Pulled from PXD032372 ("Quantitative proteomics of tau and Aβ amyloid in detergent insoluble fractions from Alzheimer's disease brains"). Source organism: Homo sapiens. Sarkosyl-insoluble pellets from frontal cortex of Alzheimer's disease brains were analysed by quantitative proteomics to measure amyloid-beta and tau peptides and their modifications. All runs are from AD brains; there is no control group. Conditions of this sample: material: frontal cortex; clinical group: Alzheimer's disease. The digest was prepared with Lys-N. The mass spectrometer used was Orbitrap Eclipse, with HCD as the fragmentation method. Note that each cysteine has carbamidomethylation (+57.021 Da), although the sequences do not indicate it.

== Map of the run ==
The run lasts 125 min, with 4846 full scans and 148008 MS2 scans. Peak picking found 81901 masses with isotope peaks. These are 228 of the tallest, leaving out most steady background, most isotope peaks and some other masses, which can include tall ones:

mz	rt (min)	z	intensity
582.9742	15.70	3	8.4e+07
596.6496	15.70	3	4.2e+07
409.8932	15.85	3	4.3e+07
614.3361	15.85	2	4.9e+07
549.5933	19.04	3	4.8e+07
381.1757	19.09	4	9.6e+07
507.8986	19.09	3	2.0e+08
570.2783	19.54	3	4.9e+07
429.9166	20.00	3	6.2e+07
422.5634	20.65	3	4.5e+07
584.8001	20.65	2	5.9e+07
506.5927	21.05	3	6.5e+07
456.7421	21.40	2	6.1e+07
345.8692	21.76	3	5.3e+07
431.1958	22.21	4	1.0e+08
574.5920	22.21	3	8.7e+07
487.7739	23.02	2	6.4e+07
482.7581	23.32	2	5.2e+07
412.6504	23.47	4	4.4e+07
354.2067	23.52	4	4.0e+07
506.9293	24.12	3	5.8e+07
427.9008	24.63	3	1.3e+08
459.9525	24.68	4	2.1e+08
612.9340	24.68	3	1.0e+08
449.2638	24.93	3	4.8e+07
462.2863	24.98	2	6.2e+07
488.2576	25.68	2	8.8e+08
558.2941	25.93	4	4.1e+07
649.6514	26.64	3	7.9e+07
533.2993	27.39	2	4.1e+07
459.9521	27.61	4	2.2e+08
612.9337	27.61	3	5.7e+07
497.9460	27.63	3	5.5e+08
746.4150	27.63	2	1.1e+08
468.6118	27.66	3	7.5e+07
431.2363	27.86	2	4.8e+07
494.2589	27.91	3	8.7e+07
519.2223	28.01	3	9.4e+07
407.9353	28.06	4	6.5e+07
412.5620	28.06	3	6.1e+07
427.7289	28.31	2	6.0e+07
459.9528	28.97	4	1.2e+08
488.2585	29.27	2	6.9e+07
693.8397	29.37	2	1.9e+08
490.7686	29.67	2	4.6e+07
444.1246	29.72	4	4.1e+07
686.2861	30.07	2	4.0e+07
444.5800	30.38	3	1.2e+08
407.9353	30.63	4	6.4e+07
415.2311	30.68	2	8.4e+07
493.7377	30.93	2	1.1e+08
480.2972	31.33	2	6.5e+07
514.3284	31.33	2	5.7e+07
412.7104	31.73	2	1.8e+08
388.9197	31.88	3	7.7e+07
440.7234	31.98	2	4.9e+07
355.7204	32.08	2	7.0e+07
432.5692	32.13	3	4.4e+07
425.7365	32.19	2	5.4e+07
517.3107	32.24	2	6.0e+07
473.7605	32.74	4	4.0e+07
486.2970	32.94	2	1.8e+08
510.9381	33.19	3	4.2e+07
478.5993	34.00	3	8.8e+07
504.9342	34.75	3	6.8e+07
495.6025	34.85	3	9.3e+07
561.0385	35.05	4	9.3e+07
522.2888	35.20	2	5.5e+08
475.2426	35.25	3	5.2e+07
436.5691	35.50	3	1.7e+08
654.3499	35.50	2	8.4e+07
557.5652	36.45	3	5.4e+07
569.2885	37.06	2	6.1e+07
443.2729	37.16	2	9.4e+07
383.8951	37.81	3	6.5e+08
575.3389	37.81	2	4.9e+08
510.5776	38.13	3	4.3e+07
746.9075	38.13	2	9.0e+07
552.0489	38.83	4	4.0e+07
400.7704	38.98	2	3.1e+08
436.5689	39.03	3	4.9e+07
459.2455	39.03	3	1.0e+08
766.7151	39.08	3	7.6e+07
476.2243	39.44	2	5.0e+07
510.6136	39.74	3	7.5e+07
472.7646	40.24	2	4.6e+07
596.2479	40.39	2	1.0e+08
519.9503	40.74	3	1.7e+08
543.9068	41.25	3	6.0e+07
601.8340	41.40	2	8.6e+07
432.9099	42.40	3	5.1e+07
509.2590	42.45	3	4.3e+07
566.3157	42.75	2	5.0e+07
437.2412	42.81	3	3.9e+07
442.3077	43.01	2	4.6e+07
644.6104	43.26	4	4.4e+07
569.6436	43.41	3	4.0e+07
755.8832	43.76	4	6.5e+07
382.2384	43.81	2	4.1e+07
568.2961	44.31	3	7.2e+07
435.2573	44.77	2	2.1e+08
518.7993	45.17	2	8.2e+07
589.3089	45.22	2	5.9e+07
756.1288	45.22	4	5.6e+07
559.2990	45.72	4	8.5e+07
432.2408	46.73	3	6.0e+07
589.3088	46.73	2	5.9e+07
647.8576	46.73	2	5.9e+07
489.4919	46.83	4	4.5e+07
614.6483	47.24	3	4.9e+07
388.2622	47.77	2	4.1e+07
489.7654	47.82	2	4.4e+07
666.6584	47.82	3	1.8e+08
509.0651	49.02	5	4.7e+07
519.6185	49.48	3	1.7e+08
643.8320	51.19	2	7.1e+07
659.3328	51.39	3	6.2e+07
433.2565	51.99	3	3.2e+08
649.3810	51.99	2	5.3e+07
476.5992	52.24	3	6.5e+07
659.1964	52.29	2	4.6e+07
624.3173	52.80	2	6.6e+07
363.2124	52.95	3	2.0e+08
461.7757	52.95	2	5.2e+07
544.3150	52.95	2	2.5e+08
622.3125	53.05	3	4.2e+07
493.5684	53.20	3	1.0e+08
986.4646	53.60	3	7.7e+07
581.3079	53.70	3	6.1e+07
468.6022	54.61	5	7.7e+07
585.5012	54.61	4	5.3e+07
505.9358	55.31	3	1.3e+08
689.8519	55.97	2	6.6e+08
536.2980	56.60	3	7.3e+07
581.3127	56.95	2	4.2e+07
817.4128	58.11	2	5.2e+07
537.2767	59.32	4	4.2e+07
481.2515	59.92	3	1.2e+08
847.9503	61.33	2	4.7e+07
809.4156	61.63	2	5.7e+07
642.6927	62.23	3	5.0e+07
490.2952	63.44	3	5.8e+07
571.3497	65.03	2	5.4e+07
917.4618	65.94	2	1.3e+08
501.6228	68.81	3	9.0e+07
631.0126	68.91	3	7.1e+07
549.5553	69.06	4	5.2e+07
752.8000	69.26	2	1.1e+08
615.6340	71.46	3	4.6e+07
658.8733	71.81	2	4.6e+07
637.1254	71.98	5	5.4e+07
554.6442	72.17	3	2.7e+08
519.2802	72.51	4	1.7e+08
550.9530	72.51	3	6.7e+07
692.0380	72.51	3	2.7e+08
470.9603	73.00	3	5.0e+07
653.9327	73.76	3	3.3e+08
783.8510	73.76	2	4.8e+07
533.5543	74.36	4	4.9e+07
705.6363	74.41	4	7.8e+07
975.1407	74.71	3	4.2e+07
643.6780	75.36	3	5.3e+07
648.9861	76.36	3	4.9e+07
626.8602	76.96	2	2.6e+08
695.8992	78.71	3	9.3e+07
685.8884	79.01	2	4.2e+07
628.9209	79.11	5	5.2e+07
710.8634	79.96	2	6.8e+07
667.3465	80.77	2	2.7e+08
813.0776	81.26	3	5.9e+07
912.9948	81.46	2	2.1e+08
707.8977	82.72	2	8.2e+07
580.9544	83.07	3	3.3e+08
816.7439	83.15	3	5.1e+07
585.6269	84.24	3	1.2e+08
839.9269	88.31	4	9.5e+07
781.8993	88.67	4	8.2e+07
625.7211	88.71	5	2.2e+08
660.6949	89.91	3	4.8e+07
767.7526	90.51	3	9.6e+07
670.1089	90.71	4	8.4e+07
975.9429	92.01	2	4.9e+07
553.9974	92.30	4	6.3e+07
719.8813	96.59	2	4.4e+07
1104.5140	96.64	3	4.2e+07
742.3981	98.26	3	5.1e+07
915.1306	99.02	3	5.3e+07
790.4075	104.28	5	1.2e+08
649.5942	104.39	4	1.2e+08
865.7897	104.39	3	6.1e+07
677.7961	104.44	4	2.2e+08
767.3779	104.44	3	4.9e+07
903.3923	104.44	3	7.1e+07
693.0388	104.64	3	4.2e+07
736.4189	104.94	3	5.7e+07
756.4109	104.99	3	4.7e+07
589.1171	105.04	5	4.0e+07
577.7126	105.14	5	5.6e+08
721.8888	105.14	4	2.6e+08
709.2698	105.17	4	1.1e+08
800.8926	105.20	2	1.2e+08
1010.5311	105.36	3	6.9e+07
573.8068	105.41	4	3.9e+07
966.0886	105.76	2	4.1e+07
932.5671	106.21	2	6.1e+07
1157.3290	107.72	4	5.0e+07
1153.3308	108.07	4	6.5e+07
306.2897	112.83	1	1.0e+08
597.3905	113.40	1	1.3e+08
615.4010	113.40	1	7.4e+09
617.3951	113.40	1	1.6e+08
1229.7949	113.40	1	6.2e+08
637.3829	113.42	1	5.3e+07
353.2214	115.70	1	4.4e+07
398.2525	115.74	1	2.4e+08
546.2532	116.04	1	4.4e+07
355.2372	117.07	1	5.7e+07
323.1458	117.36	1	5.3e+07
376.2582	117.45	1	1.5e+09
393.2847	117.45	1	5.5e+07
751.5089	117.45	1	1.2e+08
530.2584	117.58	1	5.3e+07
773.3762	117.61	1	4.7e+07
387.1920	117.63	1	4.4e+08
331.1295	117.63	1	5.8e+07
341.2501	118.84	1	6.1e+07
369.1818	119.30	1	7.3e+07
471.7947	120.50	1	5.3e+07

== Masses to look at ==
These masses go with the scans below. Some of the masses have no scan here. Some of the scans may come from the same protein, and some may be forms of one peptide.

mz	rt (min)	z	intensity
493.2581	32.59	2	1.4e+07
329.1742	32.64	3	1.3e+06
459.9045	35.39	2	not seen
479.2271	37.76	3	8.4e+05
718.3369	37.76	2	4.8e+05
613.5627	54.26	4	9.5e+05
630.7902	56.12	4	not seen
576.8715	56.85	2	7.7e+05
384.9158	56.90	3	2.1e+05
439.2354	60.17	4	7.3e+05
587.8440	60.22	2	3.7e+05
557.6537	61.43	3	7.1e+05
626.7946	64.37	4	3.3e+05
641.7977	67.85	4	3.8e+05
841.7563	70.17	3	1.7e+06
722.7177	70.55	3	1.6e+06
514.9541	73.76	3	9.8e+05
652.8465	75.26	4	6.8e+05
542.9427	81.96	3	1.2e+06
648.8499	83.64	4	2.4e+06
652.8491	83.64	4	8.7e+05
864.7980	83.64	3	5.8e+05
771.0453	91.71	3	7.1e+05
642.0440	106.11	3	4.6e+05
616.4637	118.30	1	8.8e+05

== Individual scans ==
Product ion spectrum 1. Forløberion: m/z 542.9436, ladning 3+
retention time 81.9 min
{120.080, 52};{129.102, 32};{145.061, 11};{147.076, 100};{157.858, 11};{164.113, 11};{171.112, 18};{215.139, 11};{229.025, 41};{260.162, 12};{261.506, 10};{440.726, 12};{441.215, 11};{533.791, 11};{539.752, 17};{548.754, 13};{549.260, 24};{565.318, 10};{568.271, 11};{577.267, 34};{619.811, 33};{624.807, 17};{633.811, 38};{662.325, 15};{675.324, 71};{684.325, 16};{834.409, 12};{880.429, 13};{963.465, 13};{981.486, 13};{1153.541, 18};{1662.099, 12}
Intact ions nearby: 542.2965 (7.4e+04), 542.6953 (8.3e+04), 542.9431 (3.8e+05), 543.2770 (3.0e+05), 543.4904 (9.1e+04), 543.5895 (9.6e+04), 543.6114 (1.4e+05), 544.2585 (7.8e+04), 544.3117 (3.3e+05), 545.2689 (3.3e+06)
Explained peaks: y2 (147.076) | y3 (260.162) | b7 (880.429) | b7 2+ (440.726) | b8 (981.486) | b9 2+ (548.754) | b10 (1153.541) | b10 2+ (577.267) | b11 2+ (633.811) | b12 2+ (684.325) | b8-H2O (963.465) | b9-H2O 2+ (539.752) | b10-H2O 2+ (568.271) | b11-H2O 2+ (624.807) | b12-H2O 2+ (675.324) | int GL (171.112) | int LT (215.139) | immonium F (120.080)
Leading candidate: KDREGFFTN[Deamidated]GLTLGA - firm

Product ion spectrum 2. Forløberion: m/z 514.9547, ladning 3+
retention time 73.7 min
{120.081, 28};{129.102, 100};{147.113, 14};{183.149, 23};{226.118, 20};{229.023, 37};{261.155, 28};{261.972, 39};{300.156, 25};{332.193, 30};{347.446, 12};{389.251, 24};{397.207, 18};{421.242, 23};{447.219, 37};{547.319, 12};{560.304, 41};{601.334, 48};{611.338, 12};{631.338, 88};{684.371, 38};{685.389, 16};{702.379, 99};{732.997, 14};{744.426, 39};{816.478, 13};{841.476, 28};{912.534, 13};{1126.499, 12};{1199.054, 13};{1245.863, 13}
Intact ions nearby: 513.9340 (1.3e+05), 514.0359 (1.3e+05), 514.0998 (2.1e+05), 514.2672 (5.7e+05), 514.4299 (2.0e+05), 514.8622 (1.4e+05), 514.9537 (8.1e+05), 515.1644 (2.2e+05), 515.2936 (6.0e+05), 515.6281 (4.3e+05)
Explained peaks: y1 (147.113) | y2 (261.155) | y3 (332.193) | y4 (447.219) | y5 (560.304) | y6 (631.338) | y7 (744.426) | y8 (841.476) | y8 2+ (421.242) | b3 (389.251) | b5 (601.334) | b6 (702.379) | y1-H2O (129.102) | b6-H2O (684.371) | int ALD (300.156) | immonium F (120.081)
Leading candidate: KLFPDTPLALDANK - firm

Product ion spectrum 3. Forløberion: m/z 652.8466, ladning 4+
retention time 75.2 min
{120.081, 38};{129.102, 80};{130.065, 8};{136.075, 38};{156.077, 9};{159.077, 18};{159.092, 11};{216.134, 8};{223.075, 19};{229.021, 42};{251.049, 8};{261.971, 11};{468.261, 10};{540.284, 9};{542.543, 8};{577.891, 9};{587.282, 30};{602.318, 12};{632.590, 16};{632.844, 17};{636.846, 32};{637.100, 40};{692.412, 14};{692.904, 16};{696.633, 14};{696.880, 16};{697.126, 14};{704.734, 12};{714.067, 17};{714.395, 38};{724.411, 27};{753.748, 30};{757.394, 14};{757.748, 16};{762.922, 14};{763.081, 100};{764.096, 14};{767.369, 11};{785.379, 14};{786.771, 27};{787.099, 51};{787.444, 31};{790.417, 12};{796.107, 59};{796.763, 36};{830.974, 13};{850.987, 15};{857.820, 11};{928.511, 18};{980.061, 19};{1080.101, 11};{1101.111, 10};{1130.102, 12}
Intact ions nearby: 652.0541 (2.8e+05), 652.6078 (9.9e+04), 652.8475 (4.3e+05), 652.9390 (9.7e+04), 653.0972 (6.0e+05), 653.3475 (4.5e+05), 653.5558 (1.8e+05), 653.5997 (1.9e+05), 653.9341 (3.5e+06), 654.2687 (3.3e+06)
Explained peaks: y2 (223.075) | y14 2+ (724.411) | y16 2+ (830.974) | b2 (216.134) | b6 (587.282) | b8 (785.379) | b21 3+ (714.067) | b22 3+ (763.081) | b23 3+ (796.107) | y2-CH4SO (159.077) | y14-CH4SO 2+ (692.412) | b8-H2O (767.369) | precursor-CH4SO 4+ (636.846) | immonium F (120.081) | immonium Y (136.075) | precursor-CH4SO 4+ iso1 (637.100) | b21 3+ iso1 (714.395)
Leading candidate: KSQGGEPTYNVAVGRAGRVLVFVM[Oxidation]G - good

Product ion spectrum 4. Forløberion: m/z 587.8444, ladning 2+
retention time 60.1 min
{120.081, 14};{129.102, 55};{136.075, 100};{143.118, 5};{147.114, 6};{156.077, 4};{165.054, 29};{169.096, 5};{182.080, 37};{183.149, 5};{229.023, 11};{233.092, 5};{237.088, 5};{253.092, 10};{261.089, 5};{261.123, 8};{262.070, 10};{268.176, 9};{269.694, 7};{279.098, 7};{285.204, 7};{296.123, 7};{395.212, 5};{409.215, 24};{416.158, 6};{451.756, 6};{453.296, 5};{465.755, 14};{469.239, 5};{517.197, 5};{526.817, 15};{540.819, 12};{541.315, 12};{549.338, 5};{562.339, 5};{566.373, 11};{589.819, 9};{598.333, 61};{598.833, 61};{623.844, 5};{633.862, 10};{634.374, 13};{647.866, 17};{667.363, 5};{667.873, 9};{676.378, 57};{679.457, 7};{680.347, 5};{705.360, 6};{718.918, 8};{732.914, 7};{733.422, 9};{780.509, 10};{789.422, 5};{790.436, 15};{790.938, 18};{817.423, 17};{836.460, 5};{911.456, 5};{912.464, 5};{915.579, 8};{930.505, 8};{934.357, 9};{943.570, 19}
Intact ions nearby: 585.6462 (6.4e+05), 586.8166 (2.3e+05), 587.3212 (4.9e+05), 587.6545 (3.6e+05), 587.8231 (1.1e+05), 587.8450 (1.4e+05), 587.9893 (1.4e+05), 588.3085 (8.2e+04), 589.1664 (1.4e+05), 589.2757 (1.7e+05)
Explained peaks: y7 (836.460) | b7 (817.423) | b7 2+ (409.215) | b8 (930.505) | b8 2+ (465.755) | a7 (789.422)
Leading candidate: KPIPDEHLIL - good

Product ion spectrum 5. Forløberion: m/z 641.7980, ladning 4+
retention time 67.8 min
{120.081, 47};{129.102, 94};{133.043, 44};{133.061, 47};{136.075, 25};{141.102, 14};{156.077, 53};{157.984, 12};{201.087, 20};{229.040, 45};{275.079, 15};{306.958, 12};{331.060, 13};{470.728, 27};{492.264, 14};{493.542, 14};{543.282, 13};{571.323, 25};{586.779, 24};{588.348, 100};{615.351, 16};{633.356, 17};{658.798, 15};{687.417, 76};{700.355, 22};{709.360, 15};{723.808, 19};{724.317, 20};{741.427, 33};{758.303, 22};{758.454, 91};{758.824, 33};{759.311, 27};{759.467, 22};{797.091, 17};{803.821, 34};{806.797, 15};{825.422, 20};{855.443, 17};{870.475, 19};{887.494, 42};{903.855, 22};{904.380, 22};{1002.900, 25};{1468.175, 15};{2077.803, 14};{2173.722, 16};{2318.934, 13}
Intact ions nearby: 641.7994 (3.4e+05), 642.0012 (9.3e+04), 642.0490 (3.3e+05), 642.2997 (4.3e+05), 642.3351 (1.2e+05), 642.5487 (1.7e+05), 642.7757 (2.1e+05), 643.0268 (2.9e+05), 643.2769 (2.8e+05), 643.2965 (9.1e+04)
Explained peaks: y1 (133.061) | y5 (588.348) | y6 (687.417) | y7 (758.454) | y8 (887.494) | b4 (492.264) | b7 (825.422) | b8 2+ (470.728) | b10 2+ (586.779) | b13 2+ (723.808) | b14 2+ (803.821) | b16 2+ (903.855) | y5-NH3 (571.323) | y7-NH3 (741.427) | y8-NH3 (870.475) | int AE (201.087) | int CGG (275.079) | immonium F (120.081) | immonium C(cam) (133.043)
Leading candidate: PKHEFSVDMTCGGCAEAVSRVLN - firm

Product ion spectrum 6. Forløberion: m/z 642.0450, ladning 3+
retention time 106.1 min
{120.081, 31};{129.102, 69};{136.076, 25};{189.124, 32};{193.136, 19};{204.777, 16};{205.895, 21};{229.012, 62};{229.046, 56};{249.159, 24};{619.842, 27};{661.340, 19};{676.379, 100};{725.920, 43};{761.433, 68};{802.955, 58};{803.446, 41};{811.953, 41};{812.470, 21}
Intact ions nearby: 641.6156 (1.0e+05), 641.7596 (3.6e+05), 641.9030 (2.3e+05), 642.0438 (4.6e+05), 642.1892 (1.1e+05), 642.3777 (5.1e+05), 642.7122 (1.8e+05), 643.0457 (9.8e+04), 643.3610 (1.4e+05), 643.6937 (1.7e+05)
Explained peaks: y2 (189.124) | b11 2+ (619.842) | b12 2+ (676.379) | b13 2+ (725.920) | b14 2+ (761.433) | b15 2+ (811.953) | b15-H2O 2+ (802.955) | b15-NH3 2+ (803.446)
Leading candidate: KDLPESALRDLIVATIAV - good

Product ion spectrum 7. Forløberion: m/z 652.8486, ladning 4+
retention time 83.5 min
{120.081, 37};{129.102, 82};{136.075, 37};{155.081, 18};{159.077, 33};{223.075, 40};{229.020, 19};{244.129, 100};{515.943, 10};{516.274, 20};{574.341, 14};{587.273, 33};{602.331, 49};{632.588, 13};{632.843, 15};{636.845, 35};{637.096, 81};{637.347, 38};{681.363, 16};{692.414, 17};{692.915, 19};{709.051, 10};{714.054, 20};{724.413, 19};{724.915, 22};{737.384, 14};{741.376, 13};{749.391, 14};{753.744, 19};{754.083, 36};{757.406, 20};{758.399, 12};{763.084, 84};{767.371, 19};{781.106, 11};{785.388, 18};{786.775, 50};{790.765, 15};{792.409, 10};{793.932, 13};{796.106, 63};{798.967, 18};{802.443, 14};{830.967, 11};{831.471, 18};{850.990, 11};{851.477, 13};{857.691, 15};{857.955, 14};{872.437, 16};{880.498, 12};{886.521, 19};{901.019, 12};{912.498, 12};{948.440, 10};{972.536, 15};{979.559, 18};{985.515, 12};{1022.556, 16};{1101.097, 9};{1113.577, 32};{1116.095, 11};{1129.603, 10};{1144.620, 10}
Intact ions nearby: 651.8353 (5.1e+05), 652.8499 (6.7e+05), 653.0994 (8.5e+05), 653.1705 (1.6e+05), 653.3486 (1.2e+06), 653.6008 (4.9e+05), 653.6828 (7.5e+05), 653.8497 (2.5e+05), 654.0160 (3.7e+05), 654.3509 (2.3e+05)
Same precursor as scan 3, but 8 min later. The peaks in common include scan 3's b6, b8, b21 3+, b22 3+, b23 3+, y2, y14 2+ and y16 2+.
Explained peaks: y2 (223.075) | y6 (681.363) | y14 2+ (724.413) | y16 2+ (830.967) | y17 2+ (912.498) | b6 (587.273) | b8 (785.388) | b9 (948.440) | b21 3+ (714.054) | b22 3+ (763.084) | b23 3+ (796.106) | y2-CH4SO (159.077) | y11-NH3 2+ (602.331) | y14-CH4SO 2+ (692.414) | y16-CH4SO 2+ (798.967) | y17-CH4SO 2+ (880.498) | b8-H2O (767.371) | precursor-CH4SO 4+ (636.845) | immonium F (120.081) | immonium Y (136.075) | precursor-CH4SO 4+ iso1 (637.096) | precursor-CH4SO 4+ iso2 (637.347) | y14-CH4SO 2+ iso1 (692.915) | y14 2+ iso1 (724.915) | y16 2+ iso1 (831.471)
Leading candidate: KSQGGEPTYNVAVGRAGRVLVFVM[Oxidation]G - good

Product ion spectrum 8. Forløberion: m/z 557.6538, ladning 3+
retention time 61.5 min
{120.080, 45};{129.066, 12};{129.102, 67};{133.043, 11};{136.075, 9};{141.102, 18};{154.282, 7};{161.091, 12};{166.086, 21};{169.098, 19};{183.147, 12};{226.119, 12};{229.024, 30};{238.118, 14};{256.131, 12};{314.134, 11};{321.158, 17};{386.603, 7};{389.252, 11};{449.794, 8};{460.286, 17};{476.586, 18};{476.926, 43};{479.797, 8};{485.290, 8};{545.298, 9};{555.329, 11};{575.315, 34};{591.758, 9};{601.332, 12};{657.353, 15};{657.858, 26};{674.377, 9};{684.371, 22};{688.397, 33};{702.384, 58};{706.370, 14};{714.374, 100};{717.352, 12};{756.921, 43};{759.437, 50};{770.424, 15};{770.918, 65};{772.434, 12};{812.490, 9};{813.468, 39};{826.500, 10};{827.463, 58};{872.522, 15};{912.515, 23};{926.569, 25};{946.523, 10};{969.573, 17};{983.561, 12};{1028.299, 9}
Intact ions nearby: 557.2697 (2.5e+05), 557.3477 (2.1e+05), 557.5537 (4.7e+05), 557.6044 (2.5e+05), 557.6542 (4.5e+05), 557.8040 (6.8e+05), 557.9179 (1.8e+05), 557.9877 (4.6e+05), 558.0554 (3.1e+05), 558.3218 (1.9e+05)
Against scan 2, the neutral mass is about 128.10 Da heavier. Shared peaks include that scan's b3, b5 and b6. Moved by the same mass: scan 2's y3 to 460.286 (y4 here), y4 to 575.315 (y5 here), y5 to 688.397 (y6 here), y6 to 759.437 (y7 here), y7 to 872.522 (y8 here).
Explained peaks: y4 (460.286) | y5 (575.315) | y6 (688.397) | y7 (759.437) | y8 (872.522) | y9 (969.573) | y9 2+ (485.290) | b3 (389.252) | b5 (601.332) | b6 (702.384) | b8 (912.515) | b9 (983.561) | y1-H2O (129.102) | y13-H2O 2+ (706.370) | b6-H2O (684.371) | int PDT (314.134) | immonium F (120.080)
Leading candidate: KLFPDTPLALDANKK - firm

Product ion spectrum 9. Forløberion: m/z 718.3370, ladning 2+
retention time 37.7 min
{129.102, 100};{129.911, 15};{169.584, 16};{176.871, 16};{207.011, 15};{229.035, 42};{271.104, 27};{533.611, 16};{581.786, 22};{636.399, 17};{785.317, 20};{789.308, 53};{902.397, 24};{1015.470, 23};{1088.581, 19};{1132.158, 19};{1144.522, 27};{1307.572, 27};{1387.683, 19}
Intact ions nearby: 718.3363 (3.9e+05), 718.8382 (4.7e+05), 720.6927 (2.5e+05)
Explained peaks: y2 (271.104) | y8 (789.308) | y9 (902.397) | y10 (1015.470) | y11 (1144.522) | y12 (1307.572)
Leading candidate: KYELISETGGSHD - firm

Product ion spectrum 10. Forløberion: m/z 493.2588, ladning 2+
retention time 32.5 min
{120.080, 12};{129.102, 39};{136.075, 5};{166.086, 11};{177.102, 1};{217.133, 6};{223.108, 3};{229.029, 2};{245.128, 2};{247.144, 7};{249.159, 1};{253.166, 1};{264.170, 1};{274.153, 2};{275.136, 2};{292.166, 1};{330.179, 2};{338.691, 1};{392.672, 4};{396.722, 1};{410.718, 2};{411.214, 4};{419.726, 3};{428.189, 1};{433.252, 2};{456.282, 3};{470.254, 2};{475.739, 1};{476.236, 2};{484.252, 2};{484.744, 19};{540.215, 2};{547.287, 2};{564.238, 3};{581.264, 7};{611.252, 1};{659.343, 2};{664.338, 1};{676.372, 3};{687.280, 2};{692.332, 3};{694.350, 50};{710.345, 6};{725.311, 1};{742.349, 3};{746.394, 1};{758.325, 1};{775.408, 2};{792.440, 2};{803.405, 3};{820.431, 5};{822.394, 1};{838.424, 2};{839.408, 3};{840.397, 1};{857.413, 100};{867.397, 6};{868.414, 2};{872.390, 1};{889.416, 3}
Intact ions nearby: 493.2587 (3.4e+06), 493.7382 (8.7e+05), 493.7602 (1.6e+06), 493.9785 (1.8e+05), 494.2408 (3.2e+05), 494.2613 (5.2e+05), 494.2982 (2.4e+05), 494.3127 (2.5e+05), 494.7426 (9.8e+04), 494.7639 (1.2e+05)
Explained peaks: y1 (166.086) | y2 (223.108) | y5 (581.264) | y6 (694.350) | y7 (857.413) | b2 (292.166) | b5 (676.372) | b5 2+ (338.691) | b7 (820.431) | b7 2+ (410.718) | y5-NH3 (564.238) | y7-H2O (839.408) | y7-NH3 (840.397) | b2-H2O (274.153) | b2-NH3 (275.136) | b5-NH3 (659.343) | b5-NH3 2+ (330.179) | b7-NH3 (803.405) | a2 (264.170) | precursor-H2O 2+ (484.252) | precursor-NH3 2+ (484.744) | int YLR (433.252) | immonium F (120.080) | immonium Y (136.075)
Leading candidate: KYLRDSGF - firm

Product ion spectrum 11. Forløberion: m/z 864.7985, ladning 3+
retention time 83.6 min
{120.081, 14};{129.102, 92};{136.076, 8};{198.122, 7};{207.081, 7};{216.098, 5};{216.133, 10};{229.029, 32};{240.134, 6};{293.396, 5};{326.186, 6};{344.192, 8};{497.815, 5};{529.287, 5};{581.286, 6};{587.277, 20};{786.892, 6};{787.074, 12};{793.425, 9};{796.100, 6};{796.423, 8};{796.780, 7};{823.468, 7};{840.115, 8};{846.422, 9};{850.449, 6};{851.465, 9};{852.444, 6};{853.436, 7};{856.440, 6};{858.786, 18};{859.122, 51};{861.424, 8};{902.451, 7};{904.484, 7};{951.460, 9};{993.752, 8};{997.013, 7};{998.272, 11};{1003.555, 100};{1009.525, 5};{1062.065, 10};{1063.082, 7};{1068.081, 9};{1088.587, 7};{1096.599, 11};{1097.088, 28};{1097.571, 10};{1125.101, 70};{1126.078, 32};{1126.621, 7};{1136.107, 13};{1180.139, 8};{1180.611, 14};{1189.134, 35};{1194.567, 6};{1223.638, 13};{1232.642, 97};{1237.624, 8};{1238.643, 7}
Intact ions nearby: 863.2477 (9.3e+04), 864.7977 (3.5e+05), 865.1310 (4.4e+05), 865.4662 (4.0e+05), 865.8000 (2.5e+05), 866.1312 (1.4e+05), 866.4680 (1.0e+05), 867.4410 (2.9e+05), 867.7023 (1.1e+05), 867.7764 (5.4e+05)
Explained peaks: y2 (207.081) | y19 2+ (1003.555) | y20 2+ (1068.081) | y21 2+ (1096.599) | y22 2+ (1125.101) | y23 2+ (1189.134) | y24 2+ (1232.642) | b2 (216.133) | b3 (344.192) | b6 (587.277) | b11 2+ (581.286) | y23-H2O 2+ (1180.139) | y23-NH3 2+ (1180.611) | y24-H2O 2+ (1223.638) | b2-H2O (198.122) | b3-H2O (326.186) | b21-NH3 2+ (1062.065) | precursor-H2O 3+ (858.786) | precursor-NH3 3+ (859.122) | int SQ (216.098) | immonium F (120.081) | immonium Y (136.076)
Leading candidate: KSQGGEPTYNVAVGRAGRVLVFVMG - good

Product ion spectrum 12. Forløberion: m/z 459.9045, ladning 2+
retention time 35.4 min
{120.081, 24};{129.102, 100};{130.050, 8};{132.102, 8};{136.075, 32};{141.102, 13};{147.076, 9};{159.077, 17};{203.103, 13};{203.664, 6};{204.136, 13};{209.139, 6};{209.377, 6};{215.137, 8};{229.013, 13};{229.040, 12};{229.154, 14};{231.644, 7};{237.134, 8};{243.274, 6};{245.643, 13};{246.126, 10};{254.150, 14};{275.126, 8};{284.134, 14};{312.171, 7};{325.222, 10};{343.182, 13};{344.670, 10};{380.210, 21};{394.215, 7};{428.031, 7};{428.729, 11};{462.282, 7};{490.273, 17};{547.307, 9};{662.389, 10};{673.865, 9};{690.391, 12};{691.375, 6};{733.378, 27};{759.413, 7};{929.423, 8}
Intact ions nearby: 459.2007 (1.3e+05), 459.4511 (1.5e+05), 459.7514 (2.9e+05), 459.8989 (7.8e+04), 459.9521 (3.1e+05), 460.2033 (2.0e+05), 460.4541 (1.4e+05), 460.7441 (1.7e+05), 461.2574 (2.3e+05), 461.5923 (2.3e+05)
Explained peaks: no assignments
Leading candidate: unknown

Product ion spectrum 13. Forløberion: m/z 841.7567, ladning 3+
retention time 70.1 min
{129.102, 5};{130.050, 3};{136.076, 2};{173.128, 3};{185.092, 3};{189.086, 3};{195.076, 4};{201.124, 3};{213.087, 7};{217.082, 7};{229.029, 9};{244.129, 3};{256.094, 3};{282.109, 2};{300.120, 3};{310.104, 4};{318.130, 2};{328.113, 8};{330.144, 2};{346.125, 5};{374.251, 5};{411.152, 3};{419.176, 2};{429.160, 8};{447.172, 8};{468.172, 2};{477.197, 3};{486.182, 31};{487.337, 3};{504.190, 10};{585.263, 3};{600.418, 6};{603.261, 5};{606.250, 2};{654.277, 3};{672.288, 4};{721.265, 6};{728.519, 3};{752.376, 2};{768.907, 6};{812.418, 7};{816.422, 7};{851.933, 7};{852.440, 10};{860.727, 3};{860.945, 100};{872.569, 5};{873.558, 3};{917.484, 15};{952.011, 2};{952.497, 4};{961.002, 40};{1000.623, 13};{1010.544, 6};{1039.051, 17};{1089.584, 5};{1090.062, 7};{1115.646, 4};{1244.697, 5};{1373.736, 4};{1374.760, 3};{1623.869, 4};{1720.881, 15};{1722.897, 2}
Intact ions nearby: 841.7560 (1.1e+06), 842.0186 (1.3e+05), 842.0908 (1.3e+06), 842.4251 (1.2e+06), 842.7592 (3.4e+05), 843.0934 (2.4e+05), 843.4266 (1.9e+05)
Explained peaks: y3 (374.251) | y4 (487.337) | y5 (600.418) | y6 (728.519) | y8 (872.569) | y9 (1000.623) | y10 (1115.646) | y11 (1244.697) | y12 (1373.736) | y13 2+ (768.907) | y14 2+ (812.418) | y15 (1720.881) | y15 2+ (860.945) | y16 2+ (917.484) | y17 2+ (961.002) | y18 2+ (1010.544) | y19 2+ (1039.051) | y20 2+ (1089.584) | b1 (130.050) | b3 (346.125) | b4 (447.172) | b5 (504.190) | b6 (603.261) | y2-NH3 (201.124) | y15-H2O 2+ (851.933) | y15-NH3 2+ (852.440) | y17-NH3 2+ (952.497) | b2-H2O (213.087) | b3-H2O (328.113) | b4-H2O (429.160) | b5-H2O (486.182) | b7-H2O (672.288) | a3 (318.130) | a4 (419.176) | int PS (185.092) | int TD-CO (189.086) | int TD (217.082) | int GVS (244.129) | int PSYE (477.197) | int PSYEED (721.265) | immonium Y (136.076)
Leading candidate: [Acetyl]-STDTGVSLPSYEEDQGSKLIRKA - firm

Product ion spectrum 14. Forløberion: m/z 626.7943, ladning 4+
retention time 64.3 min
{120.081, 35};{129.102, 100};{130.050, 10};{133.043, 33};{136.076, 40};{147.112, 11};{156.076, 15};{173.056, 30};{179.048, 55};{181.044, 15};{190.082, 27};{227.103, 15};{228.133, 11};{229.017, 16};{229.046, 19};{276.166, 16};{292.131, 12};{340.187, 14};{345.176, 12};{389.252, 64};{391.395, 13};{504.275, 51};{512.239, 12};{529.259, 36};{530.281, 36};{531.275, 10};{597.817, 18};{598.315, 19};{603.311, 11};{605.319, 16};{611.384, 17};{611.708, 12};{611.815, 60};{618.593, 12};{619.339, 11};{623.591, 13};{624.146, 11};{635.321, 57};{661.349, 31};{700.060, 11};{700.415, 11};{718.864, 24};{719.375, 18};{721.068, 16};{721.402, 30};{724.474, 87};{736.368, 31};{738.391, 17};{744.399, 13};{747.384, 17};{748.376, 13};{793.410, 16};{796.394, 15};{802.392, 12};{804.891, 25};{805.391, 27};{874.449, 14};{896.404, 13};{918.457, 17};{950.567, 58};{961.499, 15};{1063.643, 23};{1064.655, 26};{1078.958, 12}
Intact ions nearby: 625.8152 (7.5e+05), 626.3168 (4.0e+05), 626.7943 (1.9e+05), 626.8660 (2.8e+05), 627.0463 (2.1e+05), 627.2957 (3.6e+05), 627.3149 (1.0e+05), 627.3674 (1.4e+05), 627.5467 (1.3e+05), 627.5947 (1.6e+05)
Explained peaks: y2 (276.166) | y3 (389.252) | y4 (504.275) | y5 (635.321) | y6 (736.368) | y7 (896.404) | b9 2+ (530.281) | b10 2+ (611.815) | b11 2+ (661.349) | b12 2+ (718.864) | b13 2+ (747.384) | b14 2+ (804.891) | b10-NH3 2+ (603.311) | immonium C(cam) (133.043) | immonium Y (136.076) | b14 2+ iso1 (805.391)
Leading candidate: KCSVIRDSLYVDGDCTMDIRT - firm

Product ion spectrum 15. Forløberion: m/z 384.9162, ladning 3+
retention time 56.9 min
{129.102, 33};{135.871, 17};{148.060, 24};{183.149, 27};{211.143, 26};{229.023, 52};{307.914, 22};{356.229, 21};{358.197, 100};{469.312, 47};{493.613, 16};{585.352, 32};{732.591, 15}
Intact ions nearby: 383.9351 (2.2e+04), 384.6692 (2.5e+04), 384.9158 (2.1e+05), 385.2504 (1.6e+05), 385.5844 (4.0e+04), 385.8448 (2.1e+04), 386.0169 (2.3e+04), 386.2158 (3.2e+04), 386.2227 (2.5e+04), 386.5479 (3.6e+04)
Explained peaks: y1 (148.060) | y3 (358.197) | b3 (356.229) | b4 (469.312) | int PL-CO (183.149) | int PL (211.143)
Leading candidate: KLNLVVKPLE - firm

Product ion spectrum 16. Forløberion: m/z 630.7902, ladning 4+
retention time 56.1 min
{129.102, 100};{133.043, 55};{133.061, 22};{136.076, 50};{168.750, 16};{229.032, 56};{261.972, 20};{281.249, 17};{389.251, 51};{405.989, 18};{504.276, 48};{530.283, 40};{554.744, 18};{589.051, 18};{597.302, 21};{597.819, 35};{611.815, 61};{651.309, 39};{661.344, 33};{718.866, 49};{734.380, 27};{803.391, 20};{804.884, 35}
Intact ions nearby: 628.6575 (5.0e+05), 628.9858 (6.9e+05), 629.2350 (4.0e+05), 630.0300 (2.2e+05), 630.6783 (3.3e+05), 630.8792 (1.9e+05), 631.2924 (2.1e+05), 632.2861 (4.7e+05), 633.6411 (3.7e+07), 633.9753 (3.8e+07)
Compared with scan 14, this peptide measures about 15.98 Da heavier. Shared peaks include that scan's b9 2+, b10 2+, b11 2+, b12 2+, b14 2+, y3 and y4. Shifted by that mass: that scan's y5 to 651.309.
Explained peaks: y3 (389.251) | y4 (504.276) | y5 (651.309) | b9 2+ (530.283) | b10 2+ (611.815) | b11 2+ (661.344) | b12 2+ (718.866) | b14 2+ (804.884) | immonium C(cam) (133.043) | immonium Y (136.076)
Leading candidate: KCSVIRDSLYVDGDCTM[Oxidation]DIRT - good

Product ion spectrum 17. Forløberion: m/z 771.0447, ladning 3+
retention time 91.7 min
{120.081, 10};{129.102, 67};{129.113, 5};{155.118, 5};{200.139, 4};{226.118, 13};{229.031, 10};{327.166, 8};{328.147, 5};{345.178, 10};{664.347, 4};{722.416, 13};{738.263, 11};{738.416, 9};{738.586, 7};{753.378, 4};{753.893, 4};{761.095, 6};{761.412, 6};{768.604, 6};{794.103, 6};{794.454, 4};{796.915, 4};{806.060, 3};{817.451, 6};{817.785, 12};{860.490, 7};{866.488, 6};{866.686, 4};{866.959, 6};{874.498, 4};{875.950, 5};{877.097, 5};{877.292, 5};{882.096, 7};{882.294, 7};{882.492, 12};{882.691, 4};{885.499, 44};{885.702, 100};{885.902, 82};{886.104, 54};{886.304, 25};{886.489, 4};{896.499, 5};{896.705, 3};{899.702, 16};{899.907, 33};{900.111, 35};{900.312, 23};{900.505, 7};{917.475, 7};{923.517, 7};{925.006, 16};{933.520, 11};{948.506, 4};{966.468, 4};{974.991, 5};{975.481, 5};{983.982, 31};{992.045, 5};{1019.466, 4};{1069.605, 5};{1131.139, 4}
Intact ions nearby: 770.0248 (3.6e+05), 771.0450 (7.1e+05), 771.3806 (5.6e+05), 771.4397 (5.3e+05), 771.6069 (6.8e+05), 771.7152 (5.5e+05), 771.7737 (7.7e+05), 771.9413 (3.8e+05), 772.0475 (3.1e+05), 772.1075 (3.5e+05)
Explained peaks: y3 (345.178) | b8 (948.506) | b13 2+ (796.915) | b15 2+ (875.950) | b17 2+ (983.982) | y3-H2O (327.166) | y3-NH3 (328.147) | b16-H2O 2+ (917.475) | b17-H2O 2+ (974.991) | b17-NH3 2+ (975.481) | immonium F (120.081) | immonium R (129.113)
Leading candidate: KTTFEDLIQRCLSSATDPQT - good

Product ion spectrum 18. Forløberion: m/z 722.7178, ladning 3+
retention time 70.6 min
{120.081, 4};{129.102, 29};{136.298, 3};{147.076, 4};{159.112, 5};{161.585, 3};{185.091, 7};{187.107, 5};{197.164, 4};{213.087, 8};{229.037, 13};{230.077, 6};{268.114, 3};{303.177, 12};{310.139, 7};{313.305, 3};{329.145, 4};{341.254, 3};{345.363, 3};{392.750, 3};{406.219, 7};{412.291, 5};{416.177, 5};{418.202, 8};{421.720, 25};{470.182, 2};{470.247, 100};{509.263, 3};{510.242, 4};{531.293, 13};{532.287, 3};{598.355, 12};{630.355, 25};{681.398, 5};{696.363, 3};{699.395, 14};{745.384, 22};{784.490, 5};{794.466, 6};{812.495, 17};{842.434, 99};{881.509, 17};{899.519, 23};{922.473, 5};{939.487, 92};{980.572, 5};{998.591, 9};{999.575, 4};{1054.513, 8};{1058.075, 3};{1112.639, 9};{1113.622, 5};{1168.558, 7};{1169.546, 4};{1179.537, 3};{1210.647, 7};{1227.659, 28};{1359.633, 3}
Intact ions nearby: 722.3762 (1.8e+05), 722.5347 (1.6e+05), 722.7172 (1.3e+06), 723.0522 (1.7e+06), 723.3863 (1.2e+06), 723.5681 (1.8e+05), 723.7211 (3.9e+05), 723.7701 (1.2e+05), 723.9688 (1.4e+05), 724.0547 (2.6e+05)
Explained peaks: y1 (147.076) | y2 (303.177) | y3 (418.202) | y4 (531.293) | y5 (630.355) | y6 (745.384) | y7 (842.434) | y7 2+ (421.720) | y8 (939.487) | y8 2+ (470.247) | y9 (1054.513) | y10 (1168.558) | b3 (341.254) | b4 (412.291) | b6 (598.355) | b7 (699.395) | b8 (812.495) | b9 (899.519) | b10 (998.591) | b11 (1112.639) | b12 (1227.659) | b7-H2O (681.398) | b8-H2O (794.466) | b9-H2O (881.509) | b10-H2O (980.572) | a8 (784.490) | int SV-CO (159.112) | int DP-CO (185.091) | int SV (187.107) | int DP (213.087) | int ND (230.077) | int DPP (310.139) | int VND (329.145) | int SVND (416.177) | int PDVLDR (696.363)
Leading candidate: KVLAGETLSVNDPPDVLDRQ - firm

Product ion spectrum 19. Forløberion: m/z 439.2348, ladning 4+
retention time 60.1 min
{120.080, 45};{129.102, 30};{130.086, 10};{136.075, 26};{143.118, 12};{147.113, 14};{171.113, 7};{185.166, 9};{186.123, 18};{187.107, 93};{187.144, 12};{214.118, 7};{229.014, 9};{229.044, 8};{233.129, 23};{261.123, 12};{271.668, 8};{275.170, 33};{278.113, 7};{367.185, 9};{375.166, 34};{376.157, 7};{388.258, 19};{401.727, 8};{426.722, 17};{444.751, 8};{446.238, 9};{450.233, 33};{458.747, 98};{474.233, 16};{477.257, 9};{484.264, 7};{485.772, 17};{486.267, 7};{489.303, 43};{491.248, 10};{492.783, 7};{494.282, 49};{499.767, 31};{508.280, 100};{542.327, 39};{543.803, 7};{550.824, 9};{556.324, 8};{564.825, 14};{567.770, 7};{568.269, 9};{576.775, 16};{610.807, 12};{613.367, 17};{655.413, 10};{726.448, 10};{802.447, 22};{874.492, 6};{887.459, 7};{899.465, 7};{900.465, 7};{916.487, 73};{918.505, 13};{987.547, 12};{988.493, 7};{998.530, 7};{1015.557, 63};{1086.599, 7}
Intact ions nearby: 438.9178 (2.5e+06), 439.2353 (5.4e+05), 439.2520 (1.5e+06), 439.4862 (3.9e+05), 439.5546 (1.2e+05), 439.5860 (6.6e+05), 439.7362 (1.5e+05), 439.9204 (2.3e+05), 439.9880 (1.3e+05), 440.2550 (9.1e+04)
Explained peaks: y1 (147.113) | y3 (275.170) | y4 (388.258) | y5 (489.303) | y9 (874.492) | b6 2+ (367.185) | b8 2+ (491.248) | b10 2+ (576.775) | y1-H2O (129.102) | y1-NH3 (130.086) | b10-H2O 2+ (567.770) | b10-NH3 2+ (568.269) | immonium F (120.080)
Leading candidate: KDREGFFTNGLTLGAK - firm
Probable co-eluting peptide: KKGLDPYNVLAP (3+), giving y2 (187.107) | b5 (542.327) | b7 (802.447) | b8 (916.487) | b9 (1015.557)

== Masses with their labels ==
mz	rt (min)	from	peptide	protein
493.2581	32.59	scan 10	KYLRDSGF	PFN2
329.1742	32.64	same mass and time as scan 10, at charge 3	KYLRDSGF	PFN2
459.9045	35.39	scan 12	no label	-
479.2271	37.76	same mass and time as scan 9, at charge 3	KYELISETGGSHD	ILF3 (or a close relative)
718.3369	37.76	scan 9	KYELISETGGSHD	ILF3 (or a close relative)
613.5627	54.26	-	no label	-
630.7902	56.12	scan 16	KCSVIRDSLYVDGDCTM[Oxidation]DIRT	PFN2
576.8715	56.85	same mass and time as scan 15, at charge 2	KLNLVVKPLE	UBL4A
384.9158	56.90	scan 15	KLNLVVKPLE	UBL4A
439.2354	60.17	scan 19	KDREGFFTNGLTLGAK	PFN2
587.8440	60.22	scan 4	KPIPDEHLIL	SEC31A
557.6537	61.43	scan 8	KLFPDTPLALDANKK	ILF3
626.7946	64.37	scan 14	KCSVIRDSLYVDGDCTMDIRT	PFN2
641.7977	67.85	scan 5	PKHEFSVDMTCGGCAEAVSRVLN	ATOX1
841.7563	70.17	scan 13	[Acetyl]-STDTGVSLPSYEEDQGSKLIRKA	HIGD1A
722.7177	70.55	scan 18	KVLAGETLSVNDPPDVLDRQ	ILF3
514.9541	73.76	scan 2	KLFPDTPLALDANK	ILF3
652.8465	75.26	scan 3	KSQGGEPTYNVAVGRAGRVLVFVM[Oxidation]G	PFN2
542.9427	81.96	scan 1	KDREGFFTN[Deamidated]GLTLGA	PFN2
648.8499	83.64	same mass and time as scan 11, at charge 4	KSQGGEPTYNVAVGRAGRVLVFVMG	PFN2
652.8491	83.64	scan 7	KSQGGEPTYNVAVGRAGRVLVFVM[Oxidation]G	PFN2
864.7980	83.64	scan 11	KSQGGEPTYNVAVGRAGRVLVFVMG	PFN2
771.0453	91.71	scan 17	KTTFEDLIQRCLSSATDPQT	SEC31A
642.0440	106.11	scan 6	KDLPESALRDLIVATIAV	ATIC
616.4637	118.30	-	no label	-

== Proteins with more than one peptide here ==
- Scans 1, 3, 7, 10, 11, 14, 16 and 19: 5 peptides of Profilin-2 (PFN2, P35080). These scans cover residues 54-115 and 133-140 of its 140 residues.
- Scans 2, 8, 9 and 18: 4 peptides of Interleukin enhancer-binding factor 3 (ILF3, Q12906). These scans cover residues 182-201, 540-552 and 587-601 of its 894 residues. 1 of the peptides could also come from a close relative.
- Scans 4 and 17: 2 peptides of Protein transport protein Sec31A (SEC31A, O94979). These scans cover residues 1110-1139 of its 1220 residues.